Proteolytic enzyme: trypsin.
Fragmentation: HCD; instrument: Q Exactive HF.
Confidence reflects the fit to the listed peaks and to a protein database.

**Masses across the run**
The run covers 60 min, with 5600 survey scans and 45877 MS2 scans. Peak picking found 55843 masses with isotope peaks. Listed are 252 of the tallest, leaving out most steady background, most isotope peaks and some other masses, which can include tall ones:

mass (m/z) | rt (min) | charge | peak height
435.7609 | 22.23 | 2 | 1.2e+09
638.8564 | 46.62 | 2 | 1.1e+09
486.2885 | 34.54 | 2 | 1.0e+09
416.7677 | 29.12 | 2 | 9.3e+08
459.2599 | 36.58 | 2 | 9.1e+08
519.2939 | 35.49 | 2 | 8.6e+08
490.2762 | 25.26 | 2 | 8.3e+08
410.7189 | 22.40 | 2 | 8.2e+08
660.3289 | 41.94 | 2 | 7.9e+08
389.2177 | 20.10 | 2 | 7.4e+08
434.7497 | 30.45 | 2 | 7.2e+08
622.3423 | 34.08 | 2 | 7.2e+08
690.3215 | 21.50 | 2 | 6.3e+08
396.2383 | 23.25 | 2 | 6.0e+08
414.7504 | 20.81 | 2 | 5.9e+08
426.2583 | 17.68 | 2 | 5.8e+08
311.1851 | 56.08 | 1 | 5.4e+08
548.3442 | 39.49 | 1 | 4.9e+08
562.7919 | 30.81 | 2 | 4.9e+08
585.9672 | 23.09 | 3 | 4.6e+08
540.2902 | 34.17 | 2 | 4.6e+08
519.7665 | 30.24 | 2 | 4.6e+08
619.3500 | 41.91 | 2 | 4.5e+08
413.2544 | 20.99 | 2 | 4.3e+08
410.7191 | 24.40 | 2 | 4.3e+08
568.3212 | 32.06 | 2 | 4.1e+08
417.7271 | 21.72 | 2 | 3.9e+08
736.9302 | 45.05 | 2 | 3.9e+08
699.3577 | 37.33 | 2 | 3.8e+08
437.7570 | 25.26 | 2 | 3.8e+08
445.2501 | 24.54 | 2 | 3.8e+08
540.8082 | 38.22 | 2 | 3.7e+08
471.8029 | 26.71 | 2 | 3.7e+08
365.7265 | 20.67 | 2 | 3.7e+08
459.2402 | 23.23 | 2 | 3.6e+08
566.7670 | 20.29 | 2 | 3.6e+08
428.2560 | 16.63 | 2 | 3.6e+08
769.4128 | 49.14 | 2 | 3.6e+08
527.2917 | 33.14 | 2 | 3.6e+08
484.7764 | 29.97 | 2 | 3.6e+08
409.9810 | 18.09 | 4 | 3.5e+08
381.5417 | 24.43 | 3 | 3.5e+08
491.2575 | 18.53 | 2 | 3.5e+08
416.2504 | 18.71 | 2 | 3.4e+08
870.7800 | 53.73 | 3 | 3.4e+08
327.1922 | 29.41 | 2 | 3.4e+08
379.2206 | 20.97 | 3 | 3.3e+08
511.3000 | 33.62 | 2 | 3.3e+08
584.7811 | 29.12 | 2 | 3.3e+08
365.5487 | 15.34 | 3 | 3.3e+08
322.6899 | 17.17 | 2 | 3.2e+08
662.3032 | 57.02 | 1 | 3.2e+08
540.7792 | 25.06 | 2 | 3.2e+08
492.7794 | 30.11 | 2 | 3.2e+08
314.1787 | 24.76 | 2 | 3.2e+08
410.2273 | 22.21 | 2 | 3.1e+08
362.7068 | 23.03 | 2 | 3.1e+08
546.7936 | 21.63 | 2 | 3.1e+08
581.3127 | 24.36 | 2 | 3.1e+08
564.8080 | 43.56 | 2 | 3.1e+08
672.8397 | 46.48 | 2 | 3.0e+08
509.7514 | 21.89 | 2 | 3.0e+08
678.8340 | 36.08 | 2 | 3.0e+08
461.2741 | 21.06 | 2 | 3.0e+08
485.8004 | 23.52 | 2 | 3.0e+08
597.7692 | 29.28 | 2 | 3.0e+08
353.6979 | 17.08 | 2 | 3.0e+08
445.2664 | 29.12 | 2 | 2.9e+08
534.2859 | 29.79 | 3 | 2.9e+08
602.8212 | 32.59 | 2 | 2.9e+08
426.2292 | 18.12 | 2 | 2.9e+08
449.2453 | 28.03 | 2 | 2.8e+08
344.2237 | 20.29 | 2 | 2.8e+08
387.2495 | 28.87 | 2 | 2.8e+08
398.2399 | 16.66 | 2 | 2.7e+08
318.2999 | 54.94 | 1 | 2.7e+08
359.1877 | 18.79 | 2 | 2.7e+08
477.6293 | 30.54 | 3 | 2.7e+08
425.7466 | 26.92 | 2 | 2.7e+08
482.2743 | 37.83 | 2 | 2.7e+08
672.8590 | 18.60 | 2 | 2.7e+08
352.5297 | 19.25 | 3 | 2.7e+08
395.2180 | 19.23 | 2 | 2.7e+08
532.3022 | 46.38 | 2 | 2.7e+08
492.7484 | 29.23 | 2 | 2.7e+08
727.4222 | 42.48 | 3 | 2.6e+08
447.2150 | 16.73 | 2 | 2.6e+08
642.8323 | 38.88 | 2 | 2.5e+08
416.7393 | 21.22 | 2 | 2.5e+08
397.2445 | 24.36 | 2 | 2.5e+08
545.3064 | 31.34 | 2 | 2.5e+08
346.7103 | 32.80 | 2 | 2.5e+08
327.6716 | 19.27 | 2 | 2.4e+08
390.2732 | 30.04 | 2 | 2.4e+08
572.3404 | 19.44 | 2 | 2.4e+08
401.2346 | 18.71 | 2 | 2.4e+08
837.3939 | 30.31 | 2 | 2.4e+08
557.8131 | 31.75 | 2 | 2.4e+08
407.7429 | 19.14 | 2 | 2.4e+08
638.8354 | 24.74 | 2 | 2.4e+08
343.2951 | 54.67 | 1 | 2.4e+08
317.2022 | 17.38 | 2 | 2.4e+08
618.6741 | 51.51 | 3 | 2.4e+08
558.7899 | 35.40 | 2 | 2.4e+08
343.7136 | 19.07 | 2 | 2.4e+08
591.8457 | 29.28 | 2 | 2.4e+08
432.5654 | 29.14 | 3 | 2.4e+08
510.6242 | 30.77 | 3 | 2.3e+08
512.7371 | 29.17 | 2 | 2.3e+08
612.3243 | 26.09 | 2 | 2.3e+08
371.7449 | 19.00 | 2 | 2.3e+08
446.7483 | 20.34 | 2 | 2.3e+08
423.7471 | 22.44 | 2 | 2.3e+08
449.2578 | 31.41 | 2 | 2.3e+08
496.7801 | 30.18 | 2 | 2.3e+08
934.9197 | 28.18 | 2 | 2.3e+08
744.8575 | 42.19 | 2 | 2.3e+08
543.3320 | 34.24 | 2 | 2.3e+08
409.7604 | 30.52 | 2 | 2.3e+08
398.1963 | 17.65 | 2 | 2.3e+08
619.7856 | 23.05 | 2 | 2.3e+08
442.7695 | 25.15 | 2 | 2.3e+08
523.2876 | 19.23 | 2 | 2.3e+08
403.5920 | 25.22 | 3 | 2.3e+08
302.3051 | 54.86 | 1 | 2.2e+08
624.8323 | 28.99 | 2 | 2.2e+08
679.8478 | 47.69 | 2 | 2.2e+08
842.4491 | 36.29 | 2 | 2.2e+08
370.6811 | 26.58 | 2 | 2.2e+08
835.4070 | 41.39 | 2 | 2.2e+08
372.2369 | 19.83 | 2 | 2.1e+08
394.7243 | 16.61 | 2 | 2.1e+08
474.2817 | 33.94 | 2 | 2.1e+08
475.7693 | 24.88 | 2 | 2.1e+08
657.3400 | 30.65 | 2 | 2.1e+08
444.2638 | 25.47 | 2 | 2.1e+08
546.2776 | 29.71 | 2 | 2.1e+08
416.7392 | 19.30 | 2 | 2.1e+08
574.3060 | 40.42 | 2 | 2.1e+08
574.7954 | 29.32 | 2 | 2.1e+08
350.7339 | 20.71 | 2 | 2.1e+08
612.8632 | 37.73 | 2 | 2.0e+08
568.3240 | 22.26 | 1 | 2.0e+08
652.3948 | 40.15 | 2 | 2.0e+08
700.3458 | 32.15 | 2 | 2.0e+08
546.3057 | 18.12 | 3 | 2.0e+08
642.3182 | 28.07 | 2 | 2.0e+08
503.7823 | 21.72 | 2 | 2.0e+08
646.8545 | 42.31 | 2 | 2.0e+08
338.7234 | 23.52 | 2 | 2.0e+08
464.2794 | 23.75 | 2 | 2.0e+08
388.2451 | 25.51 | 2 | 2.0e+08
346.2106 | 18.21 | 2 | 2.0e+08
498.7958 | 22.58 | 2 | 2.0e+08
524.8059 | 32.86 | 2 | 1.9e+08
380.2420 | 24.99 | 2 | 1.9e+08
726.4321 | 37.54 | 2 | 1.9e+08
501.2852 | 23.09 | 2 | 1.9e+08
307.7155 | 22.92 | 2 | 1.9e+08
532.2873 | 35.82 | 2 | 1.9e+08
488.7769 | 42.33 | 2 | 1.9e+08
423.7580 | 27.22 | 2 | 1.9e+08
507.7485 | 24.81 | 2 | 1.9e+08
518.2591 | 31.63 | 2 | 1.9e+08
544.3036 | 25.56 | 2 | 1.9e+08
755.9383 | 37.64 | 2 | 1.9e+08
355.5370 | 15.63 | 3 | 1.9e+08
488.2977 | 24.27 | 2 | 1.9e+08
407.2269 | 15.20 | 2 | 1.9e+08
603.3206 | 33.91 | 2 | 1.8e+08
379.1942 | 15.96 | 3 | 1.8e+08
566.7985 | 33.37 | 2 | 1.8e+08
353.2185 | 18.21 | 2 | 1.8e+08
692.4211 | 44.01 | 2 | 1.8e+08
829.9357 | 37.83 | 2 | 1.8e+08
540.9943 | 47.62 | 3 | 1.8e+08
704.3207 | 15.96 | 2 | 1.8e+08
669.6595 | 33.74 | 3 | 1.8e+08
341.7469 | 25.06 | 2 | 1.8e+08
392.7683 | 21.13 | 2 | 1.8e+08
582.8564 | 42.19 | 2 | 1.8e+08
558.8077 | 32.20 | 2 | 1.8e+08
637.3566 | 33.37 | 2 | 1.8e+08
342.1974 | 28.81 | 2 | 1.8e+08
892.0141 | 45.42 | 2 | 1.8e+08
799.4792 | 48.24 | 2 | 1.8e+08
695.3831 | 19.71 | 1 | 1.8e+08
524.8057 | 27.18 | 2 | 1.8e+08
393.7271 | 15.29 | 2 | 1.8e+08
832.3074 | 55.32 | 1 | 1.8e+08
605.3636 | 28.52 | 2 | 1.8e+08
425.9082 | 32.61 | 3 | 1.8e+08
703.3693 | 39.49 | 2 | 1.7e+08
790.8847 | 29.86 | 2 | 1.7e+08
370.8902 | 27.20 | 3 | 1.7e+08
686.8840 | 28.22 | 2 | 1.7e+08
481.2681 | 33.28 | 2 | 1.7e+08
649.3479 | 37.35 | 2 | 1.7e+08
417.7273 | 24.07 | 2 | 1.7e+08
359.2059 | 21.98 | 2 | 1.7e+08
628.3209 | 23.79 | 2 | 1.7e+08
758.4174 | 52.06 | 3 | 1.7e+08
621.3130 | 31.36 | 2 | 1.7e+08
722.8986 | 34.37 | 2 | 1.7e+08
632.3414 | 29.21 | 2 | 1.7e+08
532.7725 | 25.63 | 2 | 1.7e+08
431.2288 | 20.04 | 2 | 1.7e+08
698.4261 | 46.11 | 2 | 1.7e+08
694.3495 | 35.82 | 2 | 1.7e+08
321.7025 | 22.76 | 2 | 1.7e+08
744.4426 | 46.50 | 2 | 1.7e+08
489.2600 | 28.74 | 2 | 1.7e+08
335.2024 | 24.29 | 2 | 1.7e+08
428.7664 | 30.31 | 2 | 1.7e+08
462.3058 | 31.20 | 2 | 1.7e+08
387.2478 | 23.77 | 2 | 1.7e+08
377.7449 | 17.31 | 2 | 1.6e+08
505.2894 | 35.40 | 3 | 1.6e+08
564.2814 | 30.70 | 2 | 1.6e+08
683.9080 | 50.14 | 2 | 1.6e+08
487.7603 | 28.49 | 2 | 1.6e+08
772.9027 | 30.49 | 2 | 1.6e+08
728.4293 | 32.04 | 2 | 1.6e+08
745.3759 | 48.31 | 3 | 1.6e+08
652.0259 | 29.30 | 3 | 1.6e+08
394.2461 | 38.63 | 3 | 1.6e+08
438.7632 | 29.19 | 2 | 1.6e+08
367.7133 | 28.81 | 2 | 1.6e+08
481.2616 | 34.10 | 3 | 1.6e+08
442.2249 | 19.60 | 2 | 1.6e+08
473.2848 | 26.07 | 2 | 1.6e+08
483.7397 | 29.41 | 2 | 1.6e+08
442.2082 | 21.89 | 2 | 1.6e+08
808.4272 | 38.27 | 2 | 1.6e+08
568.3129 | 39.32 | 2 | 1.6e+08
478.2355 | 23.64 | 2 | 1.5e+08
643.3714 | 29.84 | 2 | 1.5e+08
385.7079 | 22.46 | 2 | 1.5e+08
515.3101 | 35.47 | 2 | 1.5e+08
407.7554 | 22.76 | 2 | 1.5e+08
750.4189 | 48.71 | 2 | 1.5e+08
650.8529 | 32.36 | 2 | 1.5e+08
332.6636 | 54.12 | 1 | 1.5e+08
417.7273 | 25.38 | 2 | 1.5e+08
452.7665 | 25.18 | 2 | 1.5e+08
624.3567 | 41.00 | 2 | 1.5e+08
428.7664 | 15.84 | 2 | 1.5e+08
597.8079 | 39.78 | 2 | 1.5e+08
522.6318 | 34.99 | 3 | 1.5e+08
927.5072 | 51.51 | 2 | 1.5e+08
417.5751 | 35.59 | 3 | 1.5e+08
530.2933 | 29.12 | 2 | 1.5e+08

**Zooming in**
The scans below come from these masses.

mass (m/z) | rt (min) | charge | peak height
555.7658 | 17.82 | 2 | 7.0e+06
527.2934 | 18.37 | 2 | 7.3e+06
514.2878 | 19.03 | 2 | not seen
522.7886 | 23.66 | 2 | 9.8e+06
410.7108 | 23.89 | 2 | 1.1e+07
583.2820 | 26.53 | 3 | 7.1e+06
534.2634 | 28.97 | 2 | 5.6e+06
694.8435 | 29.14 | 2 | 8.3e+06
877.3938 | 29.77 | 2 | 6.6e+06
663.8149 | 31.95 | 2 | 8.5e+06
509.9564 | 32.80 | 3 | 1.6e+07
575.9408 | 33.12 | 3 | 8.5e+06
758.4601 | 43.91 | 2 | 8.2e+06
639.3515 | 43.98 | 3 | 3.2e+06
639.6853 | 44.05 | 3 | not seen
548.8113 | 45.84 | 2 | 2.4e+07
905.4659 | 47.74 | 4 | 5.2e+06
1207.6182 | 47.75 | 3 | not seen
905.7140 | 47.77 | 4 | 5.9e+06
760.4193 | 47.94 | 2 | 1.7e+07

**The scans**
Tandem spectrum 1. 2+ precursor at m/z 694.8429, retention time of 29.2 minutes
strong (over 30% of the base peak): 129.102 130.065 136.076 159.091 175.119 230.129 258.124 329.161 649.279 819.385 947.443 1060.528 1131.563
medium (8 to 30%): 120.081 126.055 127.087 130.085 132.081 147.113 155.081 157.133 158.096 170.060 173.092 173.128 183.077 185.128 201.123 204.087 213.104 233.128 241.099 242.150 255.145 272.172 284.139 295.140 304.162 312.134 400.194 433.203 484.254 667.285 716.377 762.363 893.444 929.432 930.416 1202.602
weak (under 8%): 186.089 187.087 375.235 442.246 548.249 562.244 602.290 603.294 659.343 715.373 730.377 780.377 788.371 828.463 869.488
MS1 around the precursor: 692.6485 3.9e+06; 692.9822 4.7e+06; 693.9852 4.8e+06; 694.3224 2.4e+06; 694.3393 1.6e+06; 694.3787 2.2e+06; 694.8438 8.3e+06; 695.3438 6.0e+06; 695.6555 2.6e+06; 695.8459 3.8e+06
Putative IDs:
#1 WAALQGISEEER (secure)
Explained peaks:
* 175.12 = y1
* 304.16 = y2
* 433.20 = y3
* 562.24 = y4
* 649.28 = y5
* 762.36 = y6
* 819.39 = y7
* 947.44 = y8
* 1060.53 = y9
* 1131.56 = y10
* 1202.60 = y11
* 258.12 = b2
* 329.16 = b3
* 442.25 = b4
* 929.43 = y8-H2O
* 930.42 = y8-NH3
* 230.13 = a2
* 157.13 = internal-AL-CO
* 173.13 = internal-IS-CO
* 185.13 = internal-AL
* 186.09 = internal-QG
* 201.12 = internal-IS
* 242.15 = internal-LQ
* 159.09 = imm(W)

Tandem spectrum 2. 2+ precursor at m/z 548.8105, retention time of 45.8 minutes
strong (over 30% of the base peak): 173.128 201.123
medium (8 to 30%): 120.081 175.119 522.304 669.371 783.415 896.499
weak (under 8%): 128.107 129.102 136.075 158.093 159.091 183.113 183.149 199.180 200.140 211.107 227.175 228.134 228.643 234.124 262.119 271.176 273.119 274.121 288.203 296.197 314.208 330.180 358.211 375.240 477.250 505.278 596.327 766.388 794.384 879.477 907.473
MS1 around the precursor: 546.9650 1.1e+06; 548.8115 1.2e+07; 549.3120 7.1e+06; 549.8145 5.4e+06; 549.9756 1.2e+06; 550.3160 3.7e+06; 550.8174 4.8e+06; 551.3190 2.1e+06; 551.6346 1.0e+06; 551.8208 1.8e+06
Putative IDs:
#1 SLLNFFSLR (secure)
Explained peaks:
* 175.12 = y1
* 288.20 = y2
* 522.30 = y4
* 669.37 = y5
* 783.42 = y6
* 896.50 = y7
* 201.12 = b2
* 314.21 = b3
* 158.09 = y1-NH3
* 271.18 = y2-NH3
* 358.21 = y3-NH3
* 505.28 = y4-NH3
* 766.39 = y6-NH3
* 879.48 = y7-NH3
* 183.11 = b2-H2O
* 296.20 = b3-H2O
* 173.13 = a2
* 199.18 = internal-LL-CO
* 200.14 = internal-LN-CO
* 227.18 = internal-LL
* 228.13 = internal-LN
* 234.12 = internal-NF-CO
* 262.12 = internal-NF
* 120.08 = imm(F)

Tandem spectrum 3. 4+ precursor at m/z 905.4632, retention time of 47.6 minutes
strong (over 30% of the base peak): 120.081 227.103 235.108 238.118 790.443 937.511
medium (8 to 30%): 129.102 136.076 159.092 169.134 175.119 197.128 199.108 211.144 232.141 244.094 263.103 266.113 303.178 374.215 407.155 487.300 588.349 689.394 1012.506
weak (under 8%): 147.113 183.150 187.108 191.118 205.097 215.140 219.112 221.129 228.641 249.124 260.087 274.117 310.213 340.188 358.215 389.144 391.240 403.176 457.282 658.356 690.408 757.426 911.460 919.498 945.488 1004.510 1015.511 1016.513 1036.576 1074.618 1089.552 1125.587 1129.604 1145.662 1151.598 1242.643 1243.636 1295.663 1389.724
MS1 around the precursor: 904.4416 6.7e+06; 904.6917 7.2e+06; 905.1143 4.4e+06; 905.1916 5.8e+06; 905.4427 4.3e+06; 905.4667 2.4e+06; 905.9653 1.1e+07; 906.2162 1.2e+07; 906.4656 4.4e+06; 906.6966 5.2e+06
Putative IDs:
#1 LPVFTAQGM[Oxidation]LFDDRISGAQVAFGDTFKTTLAAGR with an M+1 precursor (uncertain)
#2 LPVFTAQGM[Oxidation]LFDDRISGAQ[Deamidated]VAFGDTFKTTLAAGR (outside chance)
A deamidated peptide is hard to tell from a heavier isotope of the unmodified one.
Explained peaks, assuming the first:
* 175.12 = y1
* 232.14 = y2
* 303.18 = y3
* 374.22 = y4
* 487.30 = y5
* 588.35 = y6
* 689.39 = y7
* 211.14 = b2
* 310.21 = b3
* 457.28 = b4
* 757.43 = b7
* 183.15 = a2
* 120.08 = imm(F)

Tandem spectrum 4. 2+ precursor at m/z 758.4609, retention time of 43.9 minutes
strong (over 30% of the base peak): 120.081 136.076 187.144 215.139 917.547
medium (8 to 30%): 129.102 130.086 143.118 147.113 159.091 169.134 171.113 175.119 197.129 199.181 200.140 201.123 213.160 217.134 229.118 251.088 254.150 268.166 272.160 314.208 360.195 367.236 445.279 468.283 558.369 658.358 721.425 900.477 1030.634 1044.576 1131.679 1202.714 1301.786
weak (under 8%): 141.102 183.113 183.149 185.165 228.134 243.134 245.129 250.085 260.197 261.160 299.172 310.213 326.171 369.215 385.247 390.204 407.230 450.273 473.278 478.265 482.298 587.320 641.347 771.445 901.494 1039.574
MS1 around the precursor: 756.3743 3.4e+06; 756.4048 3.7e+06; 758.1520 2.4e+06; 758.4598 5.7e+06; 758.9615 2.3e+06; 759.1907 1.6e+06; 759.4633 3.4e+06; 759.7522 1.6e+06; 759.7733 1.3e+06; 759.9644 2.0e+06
Putative IDs:
#1 TLVATLPVYLNALK (secure)
Explained peaks:
* 147.11 = y1
* 260.20 = y2
* 445.28 = y4
* 721.43 = y6
* 917.55 = y8
* 1030.63 = y9
* 1131.68 = y10
* 1202.71 = y11
* 1301.79 = y12
* 215.14 = b2
* 314.21 = b3
* 385.25 = b4
* 129.10 = y1-H2O
* 130.09 = y1-NH3
* 197.13 = b2-H2O
* 367.24 = b4-H2O
* 468.28 = b5-H2O
* 187.14 = a2
* 143.12 = internal-VA-CO
* 171.11 = internal-VA
* 185.17 = internal-LV-CO
* 200.14 = internal-LN-CO
* 213.16 = internal-LV
* 228.13 = internal-LN
* 254.15 = internal-VAT-H2O
* 272.16 = internal-VAT
* 299.17 = internal-LNA
* 310.21 = internal-LPV
* 360.20 = internal-PVY
* 473.28 = internal-LPVY
* 587.32 = internal-PVYLN
* 658.36 = internal-PVYLNA
* 136.08 = imm(Y)

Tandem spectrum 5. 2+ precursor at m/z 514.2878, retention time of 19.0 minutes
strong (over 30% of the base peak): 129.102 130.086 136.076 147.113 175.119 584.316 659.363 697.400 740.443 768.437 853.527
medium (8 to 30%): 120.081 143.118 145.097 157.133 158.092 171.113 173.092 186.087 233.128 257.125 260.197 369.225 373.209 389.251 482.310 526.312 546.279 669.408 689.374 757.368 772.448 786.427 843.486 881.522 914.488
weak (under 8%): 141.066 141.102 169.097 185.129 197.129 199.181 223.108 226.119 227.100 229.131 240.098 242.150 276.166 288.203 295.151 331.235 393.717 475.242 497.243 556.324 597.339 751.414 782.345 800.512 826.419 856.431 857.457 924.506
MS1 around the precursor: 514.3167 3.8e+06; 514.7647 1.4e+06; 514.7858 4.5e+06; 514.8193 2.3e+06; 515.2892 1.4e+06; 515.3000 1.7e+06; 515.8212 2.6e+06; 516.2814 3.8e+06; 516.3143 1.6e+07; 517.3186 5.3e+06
Putative IDs:
#1 LGAPYHLTR (secure)
Explained peaks:
* 175.12 = y1
* 276.17 = y2
* 389.25 = y3
* 526.31 = y4
* 689.37 = y5
* 786.43 = y6
* 393.72 = y6(2+)
* 857.46 = y7
* 914.49 = y8
* 171.11 = b2
* 242.15 = b3
* 158.09 = y1-NH3
* 143.12 = a2
* 226.12 = internal-GAP
* 136.08 = imm(Y)

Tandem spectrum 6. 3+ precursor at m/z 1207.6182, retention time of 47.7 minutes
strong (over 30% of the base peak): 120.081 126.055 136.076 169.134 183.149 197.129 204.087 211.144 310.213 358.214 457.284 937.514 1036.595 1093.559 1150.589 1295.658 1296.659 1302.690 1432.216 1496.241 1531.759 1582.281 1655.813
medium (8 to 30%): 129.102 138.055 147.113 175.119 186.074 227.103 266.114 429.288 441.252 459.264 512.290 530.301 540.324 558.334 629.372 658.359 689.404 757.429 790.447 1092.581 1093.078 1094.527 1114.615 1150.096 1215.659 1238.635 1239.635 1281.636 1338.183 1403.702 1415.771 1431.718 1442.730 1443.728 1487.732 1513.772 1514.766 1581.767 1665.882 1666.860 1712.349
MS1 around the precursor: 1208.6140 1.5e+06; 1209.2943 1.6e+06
Putative IDs:
#1 LPVFTAQGM[Oxidation]LFDDRISGAQ[Deamidated]VAFGDTFKTTLAAGR with an M+2 precursor (uncertain)
#2 LPVFTAQGM[Oxidation]LFDDRISGAQVAFGDTFKTTLAAGR with an M+3 precursor (outside chance)
A deamidated peptide is hard to tell from a heavier isotope of the unmodified one.
Explained peaks, assuming the first:
* 175.12 = y1
* 689.40 = y7
* 1431.72 = y27(2+)
* 1581.77 = y30(2+)
* 211.14 = b2
* 310.21 = b3
* 457.28 = b4
* 558.33 = b5
* 629.37 = b6
* 757.43 = b7
* 1665.88 = y16-H2O
* 1666.86 = y16-NH3
* 540.32 = b5-H2O
* 183.15 = a2
* 429.29 = a4
* 120.08 = imm(F)
* 1432.22 = y27(2+) iso1
* 1582.28 = y30(2+) iso1

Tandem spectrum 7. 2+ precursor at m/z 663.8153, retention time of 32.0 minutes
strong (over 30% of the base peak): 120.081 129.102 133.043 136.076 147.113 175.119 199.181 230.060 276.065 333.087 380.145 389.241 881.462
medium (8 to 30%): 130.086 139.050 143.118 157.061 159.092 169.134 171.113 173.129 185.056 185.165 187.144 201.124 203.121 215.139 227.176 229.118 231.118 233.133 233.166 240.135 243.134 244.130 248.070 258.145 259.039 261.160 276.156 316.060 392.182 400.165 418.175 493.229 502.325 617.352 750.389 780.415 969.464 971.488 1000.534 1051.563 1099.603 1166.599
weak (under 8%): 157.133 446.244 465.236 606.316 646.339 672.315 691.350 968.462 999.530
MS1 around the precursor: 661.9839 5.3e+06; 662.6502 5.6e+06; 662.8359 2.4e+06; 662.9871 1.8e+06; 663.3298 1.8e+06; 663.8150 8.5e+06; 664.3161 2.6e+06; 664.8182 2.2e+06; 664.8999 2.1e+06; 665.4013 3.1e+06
Putative IDs:
#1 C[Carbamidomethyl]DGLTYDILEK (secure)
Explained peaks:
* 147.11 = y1
* 276.16 = y2
* 389.24 = y3
* 502.33 = y4
* 617.35 = y5
* 780.42 = y6
* 881.46 = y7
* 1051.56 = y9
* 1166.60 = y10
* 276.07 = b2
* 333.09 = b3
* 129.10 = y1-H2O
* 130.09 = y1-NH3
* 258.15 = y2-H2O
* 133.04 = a1
* 248.07 = a2
* 143.12 = internal-GL-CO
* 171.11 = internal-GL
* 187.14 = internal-LT-CO
* 199.18 = internal-IL-CO
* 201.12 = internal-DI-CO
* 215.14 = internal-LT
* 227.18 = internal-IL
* 229.12 = internal-DI
* 243.13 = internal-LE
* 380.15 = internal-TYD
* 392.18 = internal-YDI
* 493.23 = internal-LTYD
* 136.08 = imm(Y)

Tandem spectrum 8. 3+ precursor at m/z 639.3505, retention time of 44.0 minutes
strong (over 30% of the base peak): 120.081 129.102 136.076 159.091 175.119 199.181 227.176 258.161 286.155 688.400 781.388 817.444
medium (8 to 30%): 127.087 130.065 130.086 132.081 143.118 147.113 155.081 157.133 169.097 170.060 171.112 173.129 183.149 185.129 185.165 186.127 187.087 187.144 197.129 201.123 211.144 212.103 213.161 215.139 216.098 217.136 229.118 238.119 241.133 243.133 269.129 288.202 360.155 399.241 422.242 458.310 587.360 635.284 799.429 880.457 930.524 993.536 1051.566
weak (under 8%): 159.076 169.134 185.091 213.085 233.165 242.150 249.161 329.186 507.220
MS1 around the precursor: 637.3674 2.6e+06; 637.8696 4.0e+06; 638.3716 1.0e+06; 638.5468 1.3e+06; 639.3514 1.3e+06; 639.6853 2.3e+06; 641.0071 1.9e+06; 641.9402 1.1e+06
Putative IDs:
#1 LISQIEEATLETEGLLR with an M+1 precursor (secure)
Explained peaks:
* 175.12 = y1
* 288.20 = y2
* 458.31 = y4
* 688.40 = y6
* 817.44 = y7
* 930.52 = y8
* 227.18 = b2
* 799.43 = y7-H2O
* 199.18 = a2

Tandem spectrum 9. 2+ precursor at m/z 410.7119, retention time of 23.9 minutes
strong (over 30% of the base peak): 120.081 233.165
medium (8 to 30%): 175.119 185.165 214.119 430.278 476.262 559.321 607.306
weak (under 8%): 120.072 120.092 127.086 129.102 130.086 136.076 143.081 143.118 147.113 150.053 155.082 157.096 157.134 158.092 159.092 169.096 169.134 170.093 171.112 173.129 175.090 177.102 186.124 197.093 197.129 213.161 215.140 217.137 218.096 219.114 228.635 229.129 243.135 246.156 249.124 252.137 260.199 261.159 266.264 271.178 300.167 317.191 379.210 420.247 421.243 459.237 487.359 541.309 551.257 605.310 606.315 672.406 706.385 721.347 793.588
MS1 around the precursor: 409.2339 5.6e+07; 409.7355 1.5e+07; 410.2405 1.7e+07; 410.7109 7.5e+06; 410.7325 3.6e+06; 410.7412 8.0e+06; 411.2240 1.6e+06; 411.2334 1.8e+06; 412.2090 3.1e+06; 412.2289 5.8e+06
Putative IDs:
#1 VNMPGFR (favoured)
Explained peaks:
* 175.12 = y1
* 379.21 = y3
* 476.26 = y4
* 607.31 = y5
* 721.35 = y6
* 214.12 = b2
* 158.09 = y1-NH3
* 459.24 = y4-NH3
* 197.09 = b2-NH3
* 186.12 = a2
* 127.09 = internal-PG-CO
* 155.08 = internal-PG
* 120.08 = imm(F)

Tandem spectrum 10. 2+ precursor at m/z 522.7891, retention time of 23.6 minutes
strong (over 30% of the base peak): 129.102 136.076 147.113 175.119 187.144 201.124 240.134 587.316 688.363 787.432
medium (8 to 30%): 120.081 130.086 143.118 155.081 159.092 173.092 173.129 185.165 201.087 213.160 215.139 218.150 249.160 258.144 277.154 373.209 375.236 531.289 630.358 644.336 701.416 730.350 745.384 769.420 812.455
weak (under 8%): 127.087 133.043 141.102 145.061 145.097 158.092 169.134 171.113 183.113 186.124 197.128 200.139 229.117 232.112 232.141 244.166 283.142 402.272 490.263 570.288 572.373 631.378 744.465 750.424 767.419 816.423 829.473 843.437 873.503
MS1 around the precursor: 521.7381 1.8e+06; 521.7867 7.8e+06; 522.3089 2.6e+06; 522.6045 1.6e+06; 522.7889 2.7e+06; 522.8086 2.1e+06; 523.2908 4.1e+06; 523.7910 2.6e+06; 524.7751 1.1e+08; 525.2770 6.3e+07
Putative IDs:
#1 GSLVTPDSLR (secure)
Explained peaks:
* 175.12 = y1
* 375.24 = y3
* 490.26 = y4
* 587.32 = y5
* 688.36 = y6
* 787.43 = y7
* 145.06 = b2
* 258.14 = b3
* 158.09 = y1-NH3
* 570.29 = y5-NH3
* 769.42 = y7-H2O
* 240.13 = b3-H2O

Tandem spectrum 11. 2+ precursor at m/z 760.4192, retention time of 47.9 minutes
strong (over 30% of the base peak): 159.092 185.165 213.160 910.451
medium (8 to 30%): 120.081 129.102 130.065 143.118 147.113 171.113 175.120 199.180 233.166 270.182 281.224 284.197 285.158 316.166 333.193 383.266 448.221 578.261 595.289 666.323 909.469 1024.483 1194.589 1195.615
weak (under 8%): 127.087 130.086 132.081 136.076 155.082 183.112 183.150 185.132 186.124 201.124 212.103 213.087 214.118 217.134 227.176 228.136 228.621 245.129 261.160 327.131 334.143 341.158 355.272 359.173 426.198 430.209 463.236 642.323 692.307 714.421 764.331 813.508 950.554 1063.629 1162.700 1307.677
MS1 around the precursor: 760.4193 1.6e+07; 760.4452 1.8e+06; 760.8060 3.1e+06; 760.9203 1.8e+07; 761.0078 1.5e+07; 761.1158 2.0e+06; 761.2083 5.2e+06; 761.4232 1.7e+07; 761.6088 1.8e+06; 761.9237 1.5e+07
Putative IDs:
#1 VLIGINPFAFDWK (secure)
Explained peaks:
* 147.11 = y1
* 333.19 = y2
* 448.22 = y3
* 595.29 = y4
* 666.32 = y5
* 910.45 = y7
* 1024.48 = y8
* 1194.59 = y10
* 1307.68 = y11
* 213.16 = b2
* 383.27 = b4
* 129.10 = y1-H2O
* 130.09 = y1-NH3
* 316.17 = y2-NH3
* 430.21 = y3-H2O
* 578.26 = y4-NH3
* 185.17 = a2
* 355.27 = a4
* 143.12 = internal-IG-CO
* 171.11 = internal-IG
* 199.18 = internal-LI-CO
* 212.10 = internal-NP
* 217.13 = internal-PF-CO
* 227.18 = internal-LI
* 228.14 = internal-IN
* 245.13 = internal-PF
* 284.20 = internal-LIG
* 285.16 = internal-GIN
* 334.14 = internal-AFD
* 359.17 = internal-NPF
* 463.24 = internal-PFAF
* 120.08 = imm(F)
* 159.09 = imm(W)

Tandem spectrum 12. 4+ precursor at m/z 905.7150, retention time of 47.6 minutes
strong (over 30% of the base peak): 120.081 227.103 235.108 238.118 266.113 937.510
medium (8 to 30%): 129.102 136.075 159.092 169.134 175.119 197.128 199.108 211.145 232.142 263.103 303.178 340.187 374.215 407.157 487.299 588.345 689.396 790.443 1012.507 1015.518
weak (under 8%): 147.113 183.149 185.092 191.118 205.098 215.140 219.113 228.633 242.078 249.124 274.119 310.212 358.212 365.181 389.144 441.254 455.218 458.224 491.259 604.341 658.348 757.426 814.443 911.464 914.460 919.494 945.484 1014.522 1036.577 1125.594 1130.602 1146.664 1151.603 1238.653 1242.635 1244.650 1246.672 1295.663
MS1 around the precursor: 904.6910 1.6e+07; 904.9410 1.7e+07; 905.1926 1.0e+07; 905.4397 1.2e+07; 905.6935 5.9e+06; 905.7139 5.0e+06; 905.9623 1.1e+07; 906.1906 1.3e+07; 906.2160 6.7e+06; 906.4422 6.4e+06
Putative IDs:
#1 LPVFTAQGM[Oxidation]LFDDRISGAQVAFGDTFKTTLAAGR with an M+2 precursor (favoured)
#2 LPVFTAQGM[Oxidation]LFDDRISGAQ[Deamidated]VAFGDTFKTTLAAGR with an M+1 precursor (outside chance)
A deamidated peptide is hard to tell from a heavier isotope of the unmodified one.
Explained peaks, assuming the first:
* 175.12 = y1
* 232.14 = y2
* 303.18 = y3
* 374.22 = y4
* 487.30 = y5
* 588.35 = y6
* 689.40 = y7
* 211.15 = b2
* 310.21 = b3
* 757.43 = b7
* 814.44 = b8
* 183.15 = a2
* 120.08 = imm(F)

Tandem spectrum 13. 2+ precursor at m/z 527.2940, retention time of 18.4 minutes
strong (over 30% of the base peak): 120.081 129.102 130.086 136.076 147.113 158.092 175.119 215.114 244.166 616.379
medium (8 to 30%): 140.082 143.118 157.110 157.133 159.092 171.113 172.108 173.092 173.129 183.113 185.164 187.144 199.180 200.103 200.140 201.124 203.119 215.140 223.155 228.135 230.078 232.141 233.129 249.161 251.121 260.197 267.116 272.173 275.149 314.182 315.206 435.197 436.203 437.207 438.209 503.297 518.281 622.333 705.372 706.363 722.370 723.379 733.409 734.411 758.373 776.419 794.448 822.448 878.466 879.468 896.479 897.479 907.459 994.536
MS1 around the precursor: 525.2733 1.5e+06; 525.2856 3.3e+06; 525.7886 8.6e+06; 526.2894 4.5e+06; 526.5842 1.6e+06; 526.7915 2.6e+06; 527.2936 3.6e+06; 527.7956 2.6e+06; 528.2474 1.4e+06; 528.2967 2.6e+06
Putative IDs:
#1 RYDLATVGR with an M+3 precursor (secure)
Explained peaks:
* 175.12 = y1
* 232.14 = y2
* 503.30 = y5
* 616.38 = y6
* 435.20 = b3
* 157.11 = y1-H2O
* 158.09 = y1-NH3
* 215.11 = y2-NH3
* 314.18 = y3-NH3
* 136.08 = imm(Y)

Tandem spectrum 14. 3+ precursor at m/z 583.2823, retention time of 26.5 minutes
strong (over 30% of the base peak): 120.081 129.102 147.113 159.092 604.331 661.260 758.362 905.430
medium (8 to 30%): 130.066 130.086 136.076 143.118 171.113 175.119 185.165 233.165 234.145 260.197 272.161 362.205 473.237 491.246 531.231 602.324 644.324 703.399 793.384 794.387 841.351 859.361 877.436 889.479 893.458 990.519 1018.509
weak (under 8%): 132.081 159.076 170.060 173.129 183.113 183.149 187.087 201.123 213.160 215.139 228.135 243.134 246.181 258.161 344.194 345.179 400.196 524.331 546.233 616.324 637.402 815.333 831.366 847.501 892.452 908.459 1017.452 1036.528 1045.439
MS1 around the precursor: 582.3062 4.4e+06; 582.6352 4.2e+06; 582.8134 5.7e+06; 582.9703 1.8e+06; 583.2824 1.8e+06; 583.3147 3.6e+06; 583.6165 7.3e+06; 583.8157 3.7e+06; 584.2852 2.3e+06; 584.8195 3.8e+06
Putative IDs:
#1 MREEDPTWVIEQSK (secure)
Explained peaks:
* 147.11 = y1
* 234.15 = y2
* 362.21 = y3
* 491.25 = y4
* 604.33 = y5
* 703.40 = y6
* 889.48 = y7
* 990.52 = y8
* 546.23 = b4
* 661.26 = b5
* 859.36 = b7
* 1045.44 = b8
* 129.10 = y1-H2O
* 130.09 = y1-NH3
* 344.19 = y3-H2O
* 345.18 = y3-NH3
* 473.24 = y4-H2O
* 841.35 = b7-H2O
* 831.37 = a7
* 1017.45 = a8
* 159.09 = imm(W)

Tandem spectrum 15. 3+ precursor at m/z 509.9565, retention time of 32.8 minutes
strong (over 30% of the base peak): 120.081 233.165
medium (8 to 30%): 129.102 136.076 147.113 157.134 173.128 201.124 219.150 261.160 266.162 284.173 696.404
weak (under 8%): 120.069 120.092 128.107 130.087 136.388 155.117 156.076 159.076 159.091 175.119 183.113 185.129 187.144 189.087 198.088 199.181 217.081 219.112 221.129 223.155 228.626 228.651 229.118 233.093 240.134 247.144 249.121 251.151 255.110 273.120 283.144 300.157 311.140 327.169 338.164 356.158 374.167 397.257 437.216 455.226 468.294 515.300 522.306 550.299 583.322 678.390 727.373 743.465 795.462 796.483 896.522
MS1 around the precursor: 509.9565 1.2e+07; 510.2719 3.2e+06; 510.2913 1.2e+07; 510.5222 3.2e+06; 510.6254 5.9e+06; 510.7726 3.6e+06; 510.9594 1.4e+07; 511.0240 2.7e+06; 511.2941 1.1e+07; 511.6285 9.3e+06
Putative IDs:
#1 IFVTGNTVIDALHK (secure)
Explained peaks:
* 147.11 = y1
* 284.17 = y2
* 397.26 = y3
* 468.29 = y4
* 583.32 = y5
* 696.40 = y6
* 896.52 = y8
* 261.16 = b2
* 129.10 = y1-H2O
* 130.09 = y1-NH3
* 266.16 = y2-H2O
* 678.39 = y6-H2O
* 233.17 = a2
* 157.13 = internal-AL-CO
* 159.08 = internal-TG
* 173.13 = internal-VT-CO
* 183.11 = internal-VT-H2O
* 185.13 = internal-AL
* 201.12 = internal-VT
* 219.15 = internal-FV-CO
* 223.16 = internal-LH-CO
* 229.12 = internal-ID
* 247.14 = internal-FV
* 251.15 = internal-LH
* 255.11 = internal-TGN-H2O
* 273.12 = internal-TGN
* 300.16 = internal-IDA
* 374.17 = internal-TGNT
* 437.22 = internal-DALH
* 120.08 = imm(F)

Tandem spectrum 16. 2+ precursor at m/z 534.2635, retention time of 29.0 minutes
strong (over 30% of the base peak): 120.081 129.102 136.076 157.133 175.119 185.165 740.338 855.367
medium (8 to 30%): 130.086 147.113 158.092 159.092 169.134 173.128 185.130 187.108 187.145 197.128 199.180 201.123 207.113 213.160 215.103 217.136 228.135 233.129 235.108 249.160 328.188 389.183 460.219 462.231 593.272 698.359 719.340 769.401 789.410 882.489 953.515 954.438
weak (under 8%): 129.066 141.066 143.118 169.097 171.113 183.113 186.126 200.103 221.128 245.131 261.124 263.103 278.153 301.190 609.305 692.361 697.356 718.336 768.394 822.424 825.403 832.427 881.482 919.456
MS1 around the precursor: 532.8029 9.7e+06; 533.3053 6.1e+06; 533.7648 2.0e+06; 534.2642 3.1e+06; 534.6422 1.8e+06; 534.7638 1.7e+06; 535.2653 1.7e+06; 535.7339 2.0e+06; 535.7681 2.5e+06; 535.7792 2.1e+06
Putative IDs:
#1 LVDFMATDR (secure)
Explained peaks:
* 175.12 = y1
* 462.23 = y4
* 593.27 = y5
* 740.34 = y6
* 855.37 = y7
* 954.44 = y8
* 213.16 = b2
* 328.19 = b3
* 158.09 = y1-NH3
* 185.17 = a2
* 187.11 = internal-VD-CO
* 215.10 = internal-VD
* 235.11 = internal-DF-CO
* 263.10 = internal-DF
* 120.08 = imm(F)

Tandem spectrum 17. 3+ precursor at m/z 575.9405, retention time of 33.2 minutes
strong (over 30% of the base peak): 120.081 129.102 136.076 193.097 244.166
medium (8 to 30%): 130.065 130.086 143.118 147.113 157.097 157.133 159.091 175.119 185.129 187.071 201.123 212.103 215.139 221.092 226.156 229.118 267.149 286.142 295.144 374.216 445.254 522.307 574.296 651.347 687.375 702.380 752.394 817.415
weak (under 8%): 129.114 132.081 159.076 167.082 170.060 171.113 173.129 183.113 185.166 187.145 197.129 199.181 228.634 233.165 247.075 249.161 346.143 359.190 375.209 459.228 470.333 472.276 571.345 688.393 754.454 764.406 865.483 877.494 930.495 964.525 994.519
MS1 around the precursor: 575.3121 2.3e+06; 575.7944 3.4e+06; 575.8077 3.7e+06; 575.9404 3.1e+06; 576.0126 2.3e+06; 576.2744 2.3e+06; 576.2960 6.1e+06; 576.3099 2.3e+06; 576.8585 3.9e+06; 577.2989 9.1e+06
Putative IDs:
#1 FFVADSADDALEAAQR (probable)
Explained peaks:
* 175.12 = y1
* 374.22 = y3
* 445.25 = y4
* 574.30 = y5
* 687.38 = y6
* 295.14 = b2
* 267.15 = a2
* 120.08 = imm(F)
* 129.11 = imm(R)
Further peaks fit a co-eluting peptide: GYIDMVIDPK [z=2] - y1 147.11, b2 221.09, y2 244.17, y3 359.19, y4 472.28, y5 571.35, y7 817.42, y8 930.50

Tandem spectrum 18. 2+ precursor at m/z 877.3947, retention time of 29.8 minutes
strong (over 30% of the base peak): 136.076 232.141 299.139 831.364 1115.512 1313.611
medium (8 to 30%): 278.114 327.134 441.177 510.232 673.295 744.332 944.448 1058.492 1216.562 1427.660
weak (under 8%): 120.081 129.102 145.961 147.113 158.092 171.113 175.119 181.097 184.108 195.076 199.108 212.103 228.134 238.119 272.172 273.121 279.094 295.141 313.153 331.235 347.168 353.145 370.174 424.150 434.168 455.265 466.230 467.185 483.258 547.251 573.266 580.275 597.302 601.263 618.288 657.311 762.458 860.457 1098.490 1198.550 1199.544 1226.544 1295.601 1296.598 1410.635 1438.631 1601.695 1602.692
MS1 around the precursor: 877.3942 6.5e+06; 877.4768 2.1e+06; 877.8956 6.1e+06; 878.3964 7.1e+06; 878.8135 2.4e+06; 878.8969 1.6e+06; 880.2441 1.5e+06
Putative IDs:
#1 YYNPTGNLSAYYDGR (secure)
Explained peaks:
* 175.12 = y1
* 232.14 = y2
* 347.17 = y3
* 510.23 = y4
* 673.30 = y5
* 744.33 = y6
* 831.36 = y7
* 944.45 = y8
* 1058.49 = y9
* 1115.51 = y10
* 1216.56 = y11
* 1313.61 = y12
* 657.31 = y12(2+)
* 1427.66 = y13
* 327.13 = b2
* 441.18 = b3
* 158.09 = y1-NH3
* 1098.49 = y10-NH3
* 1198.55 = y11-H2O
* 1199.54 = y11-NH3
* 1295.60 = y12-H2O
* 1296.60 = y12-NH3
* 1410.64 = y13-NH3
* 424.15 = b3-NH3
* 1226.54 = b11-H2O
* 299.14 = a2
* 171.11 = internal-PT-CO
* 181.10 = internal-PT-H2O
* 184.11 = internal-NP-CO
* 199.11 = internal-PT
* 212.10 = internal-NP
* 228.13 = internal-NL
* 273.12 = internal-TGN
* 278.11 = internal-YN
* 295.14 = internal-NPT-H2O
* 313.15 = internal-NPT
* 370.17 = internal-NPTG
* 483.26 = internal-PTGNL
* 136.08 = imm(Y)

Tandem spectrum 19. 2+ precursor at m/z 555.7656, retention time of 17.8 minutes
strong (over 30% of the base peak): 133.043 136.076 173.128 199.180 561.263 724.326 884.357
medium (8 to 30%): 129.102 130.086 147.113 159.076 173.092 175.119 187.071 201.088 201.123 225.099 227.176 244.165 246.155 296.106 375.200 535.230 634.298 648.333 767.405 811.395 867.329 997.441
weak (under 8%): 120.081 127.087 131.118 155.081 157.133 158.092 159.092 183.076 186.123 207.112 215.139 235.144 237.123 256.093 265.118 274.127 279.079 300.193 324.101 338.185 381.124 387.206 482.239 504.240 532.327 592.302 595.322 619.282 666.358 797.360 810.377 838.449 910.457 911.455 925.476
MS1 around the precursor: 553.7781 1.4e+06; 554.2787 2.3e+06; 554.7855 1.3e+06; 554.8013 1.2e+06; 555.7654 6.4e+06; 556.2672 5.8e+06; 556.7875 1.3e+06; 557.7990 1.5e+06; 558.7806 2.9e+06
Putative IDs:
#1 EALYVGC[Carbamidomethyl]GNK (probable)
Explained peaks:
* 147.11 = y1
* 535.23 = y5
* 634.30 = y6
* 797.36 = y7
* 201.09 = b2
* 129.10 = y1-H2O
* 130.09 = y1-NH3
* 183.08 = b2-H2O
* 173.09 = a2
* 133.04 = imm(C(cam))
* 136.08 = imm(Y)

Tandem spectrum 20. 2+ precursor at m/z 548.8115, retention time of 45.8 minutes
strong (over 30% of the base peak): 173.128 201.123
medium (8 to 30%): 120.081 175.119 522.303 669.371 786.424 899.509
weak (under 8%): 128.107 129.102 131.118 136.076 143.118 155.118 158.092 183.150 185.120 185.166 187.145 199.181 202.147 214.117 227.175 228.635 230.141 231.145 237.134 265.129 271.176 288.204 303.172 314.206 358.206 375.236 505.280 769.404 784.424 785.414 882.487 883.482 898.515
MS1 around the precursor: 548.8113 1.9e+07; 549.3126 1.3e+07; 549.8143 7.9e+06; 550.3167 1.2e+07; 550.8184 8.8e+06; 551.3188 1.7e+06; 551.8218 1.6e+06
The same precursor as scan 2 and at about the same time. The peaks in common include scan 2's b2, b3, y1, y2, y4 and y5.
Putative IDs:
#1 SLLNFFSLR (secure)
Explained peaks:
* 175.12 = y1
* 288.20 = y2
* 375.24 = y3
* 522.30 = y4
* 669.37 = y5
* 201.12 = b2
* 314.21 = b3
* 158.09 = y1-NH3
* 271.18 = y2-NH3
* 358.21 = y3-NH3
* 505.28 = y4-NH3
* 173.13 = a2
* 199.18 = internal-LL-CO
* 227.18 = internal-LL
* 120.08 = imm(F)

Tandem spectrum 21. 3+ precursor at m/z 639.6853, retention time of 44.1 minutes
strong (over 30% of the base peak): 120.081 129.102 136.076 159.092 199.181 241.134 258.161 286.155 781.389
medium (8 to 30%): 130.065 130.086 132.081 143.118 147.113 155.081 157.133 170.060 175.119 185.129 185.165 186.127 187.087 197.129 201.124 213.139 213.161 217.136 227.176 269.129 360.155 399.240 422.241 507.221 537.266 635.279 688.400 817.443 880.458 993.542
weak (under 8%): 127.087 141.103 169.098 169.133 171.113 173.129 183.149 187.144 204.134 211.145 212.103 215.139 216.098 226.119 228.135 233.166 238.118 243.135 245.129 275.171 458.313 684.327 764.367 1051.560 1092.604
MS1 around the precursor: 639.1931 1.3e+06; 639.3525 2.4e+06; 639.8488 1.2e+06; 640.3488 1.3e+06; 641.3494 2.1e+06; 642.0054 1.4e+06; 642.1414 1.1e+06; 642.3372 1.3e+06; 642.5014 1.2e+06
Putative IDs:
#1 LISQIEEATLETEGLLR with an M+2 precursor (favoured)
Explained peaks:
* 175.12 = y1
* 458.31 = y4
* 688.40 = y6
* 817.44 = y7
* 227.18 = b2
* 199.18 = a2

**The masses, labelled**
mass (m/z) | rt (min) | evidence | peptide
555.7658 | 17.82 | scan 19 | EALYVGC[Carbamidomethyl]GNK
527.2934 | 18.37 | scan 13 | RYDLATVGR with an M+3 precursor
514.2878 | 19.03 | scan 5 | LGAPYHLTR
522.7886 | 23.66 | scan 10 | GSLVTPDSLR
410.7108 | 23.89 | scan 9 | VNMPGFR (uncertain)
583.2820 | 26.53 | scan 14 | MREEDPTWVIEQSK
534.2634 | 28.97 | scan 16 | LVDFMATDR
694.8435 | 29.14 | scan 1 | WAALQGISEEER
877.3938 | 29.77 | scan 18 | YYNPTGNLSAYYDGR
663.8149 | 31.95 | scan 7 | C[Carbamidomethyl]DGLTYDILEK
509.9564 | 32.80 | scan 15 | IFVTGNTVIDALHK
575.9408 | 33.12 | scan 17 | FFVADSADDALEAAQR
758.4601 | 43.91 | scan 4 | TLVATLPVYLNALK
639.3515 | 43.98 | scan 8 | LISQIEEATLETEGLLR with an M+1 precursor
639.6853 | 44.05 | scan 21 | LISQIEEATLETEGLLR with an M+2 precursor (uncertain)
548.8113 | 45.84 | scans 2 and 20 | SLLNFFSLR
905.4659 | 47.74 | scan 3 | LPVFTAQGM[Oxidation]LFDDRISGAQVAFGDTFKTTLAAGR with an M+1 precursor (uncertain)
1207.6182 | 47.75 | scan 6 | LPVFTAQGM[Oxidation]LFDDRISGAQ[Deamidated]VAFGDTFKTTLAAGR with an M+2 precursor (uncertain)
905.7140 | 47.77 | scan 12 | LPVFTAQGM[Oxidation]LFDDRISGAQVAFGDTFKTTLAAGR with an M+2 precursor (uncertain)
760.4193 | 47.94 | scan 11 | VLIGINPFAFDWK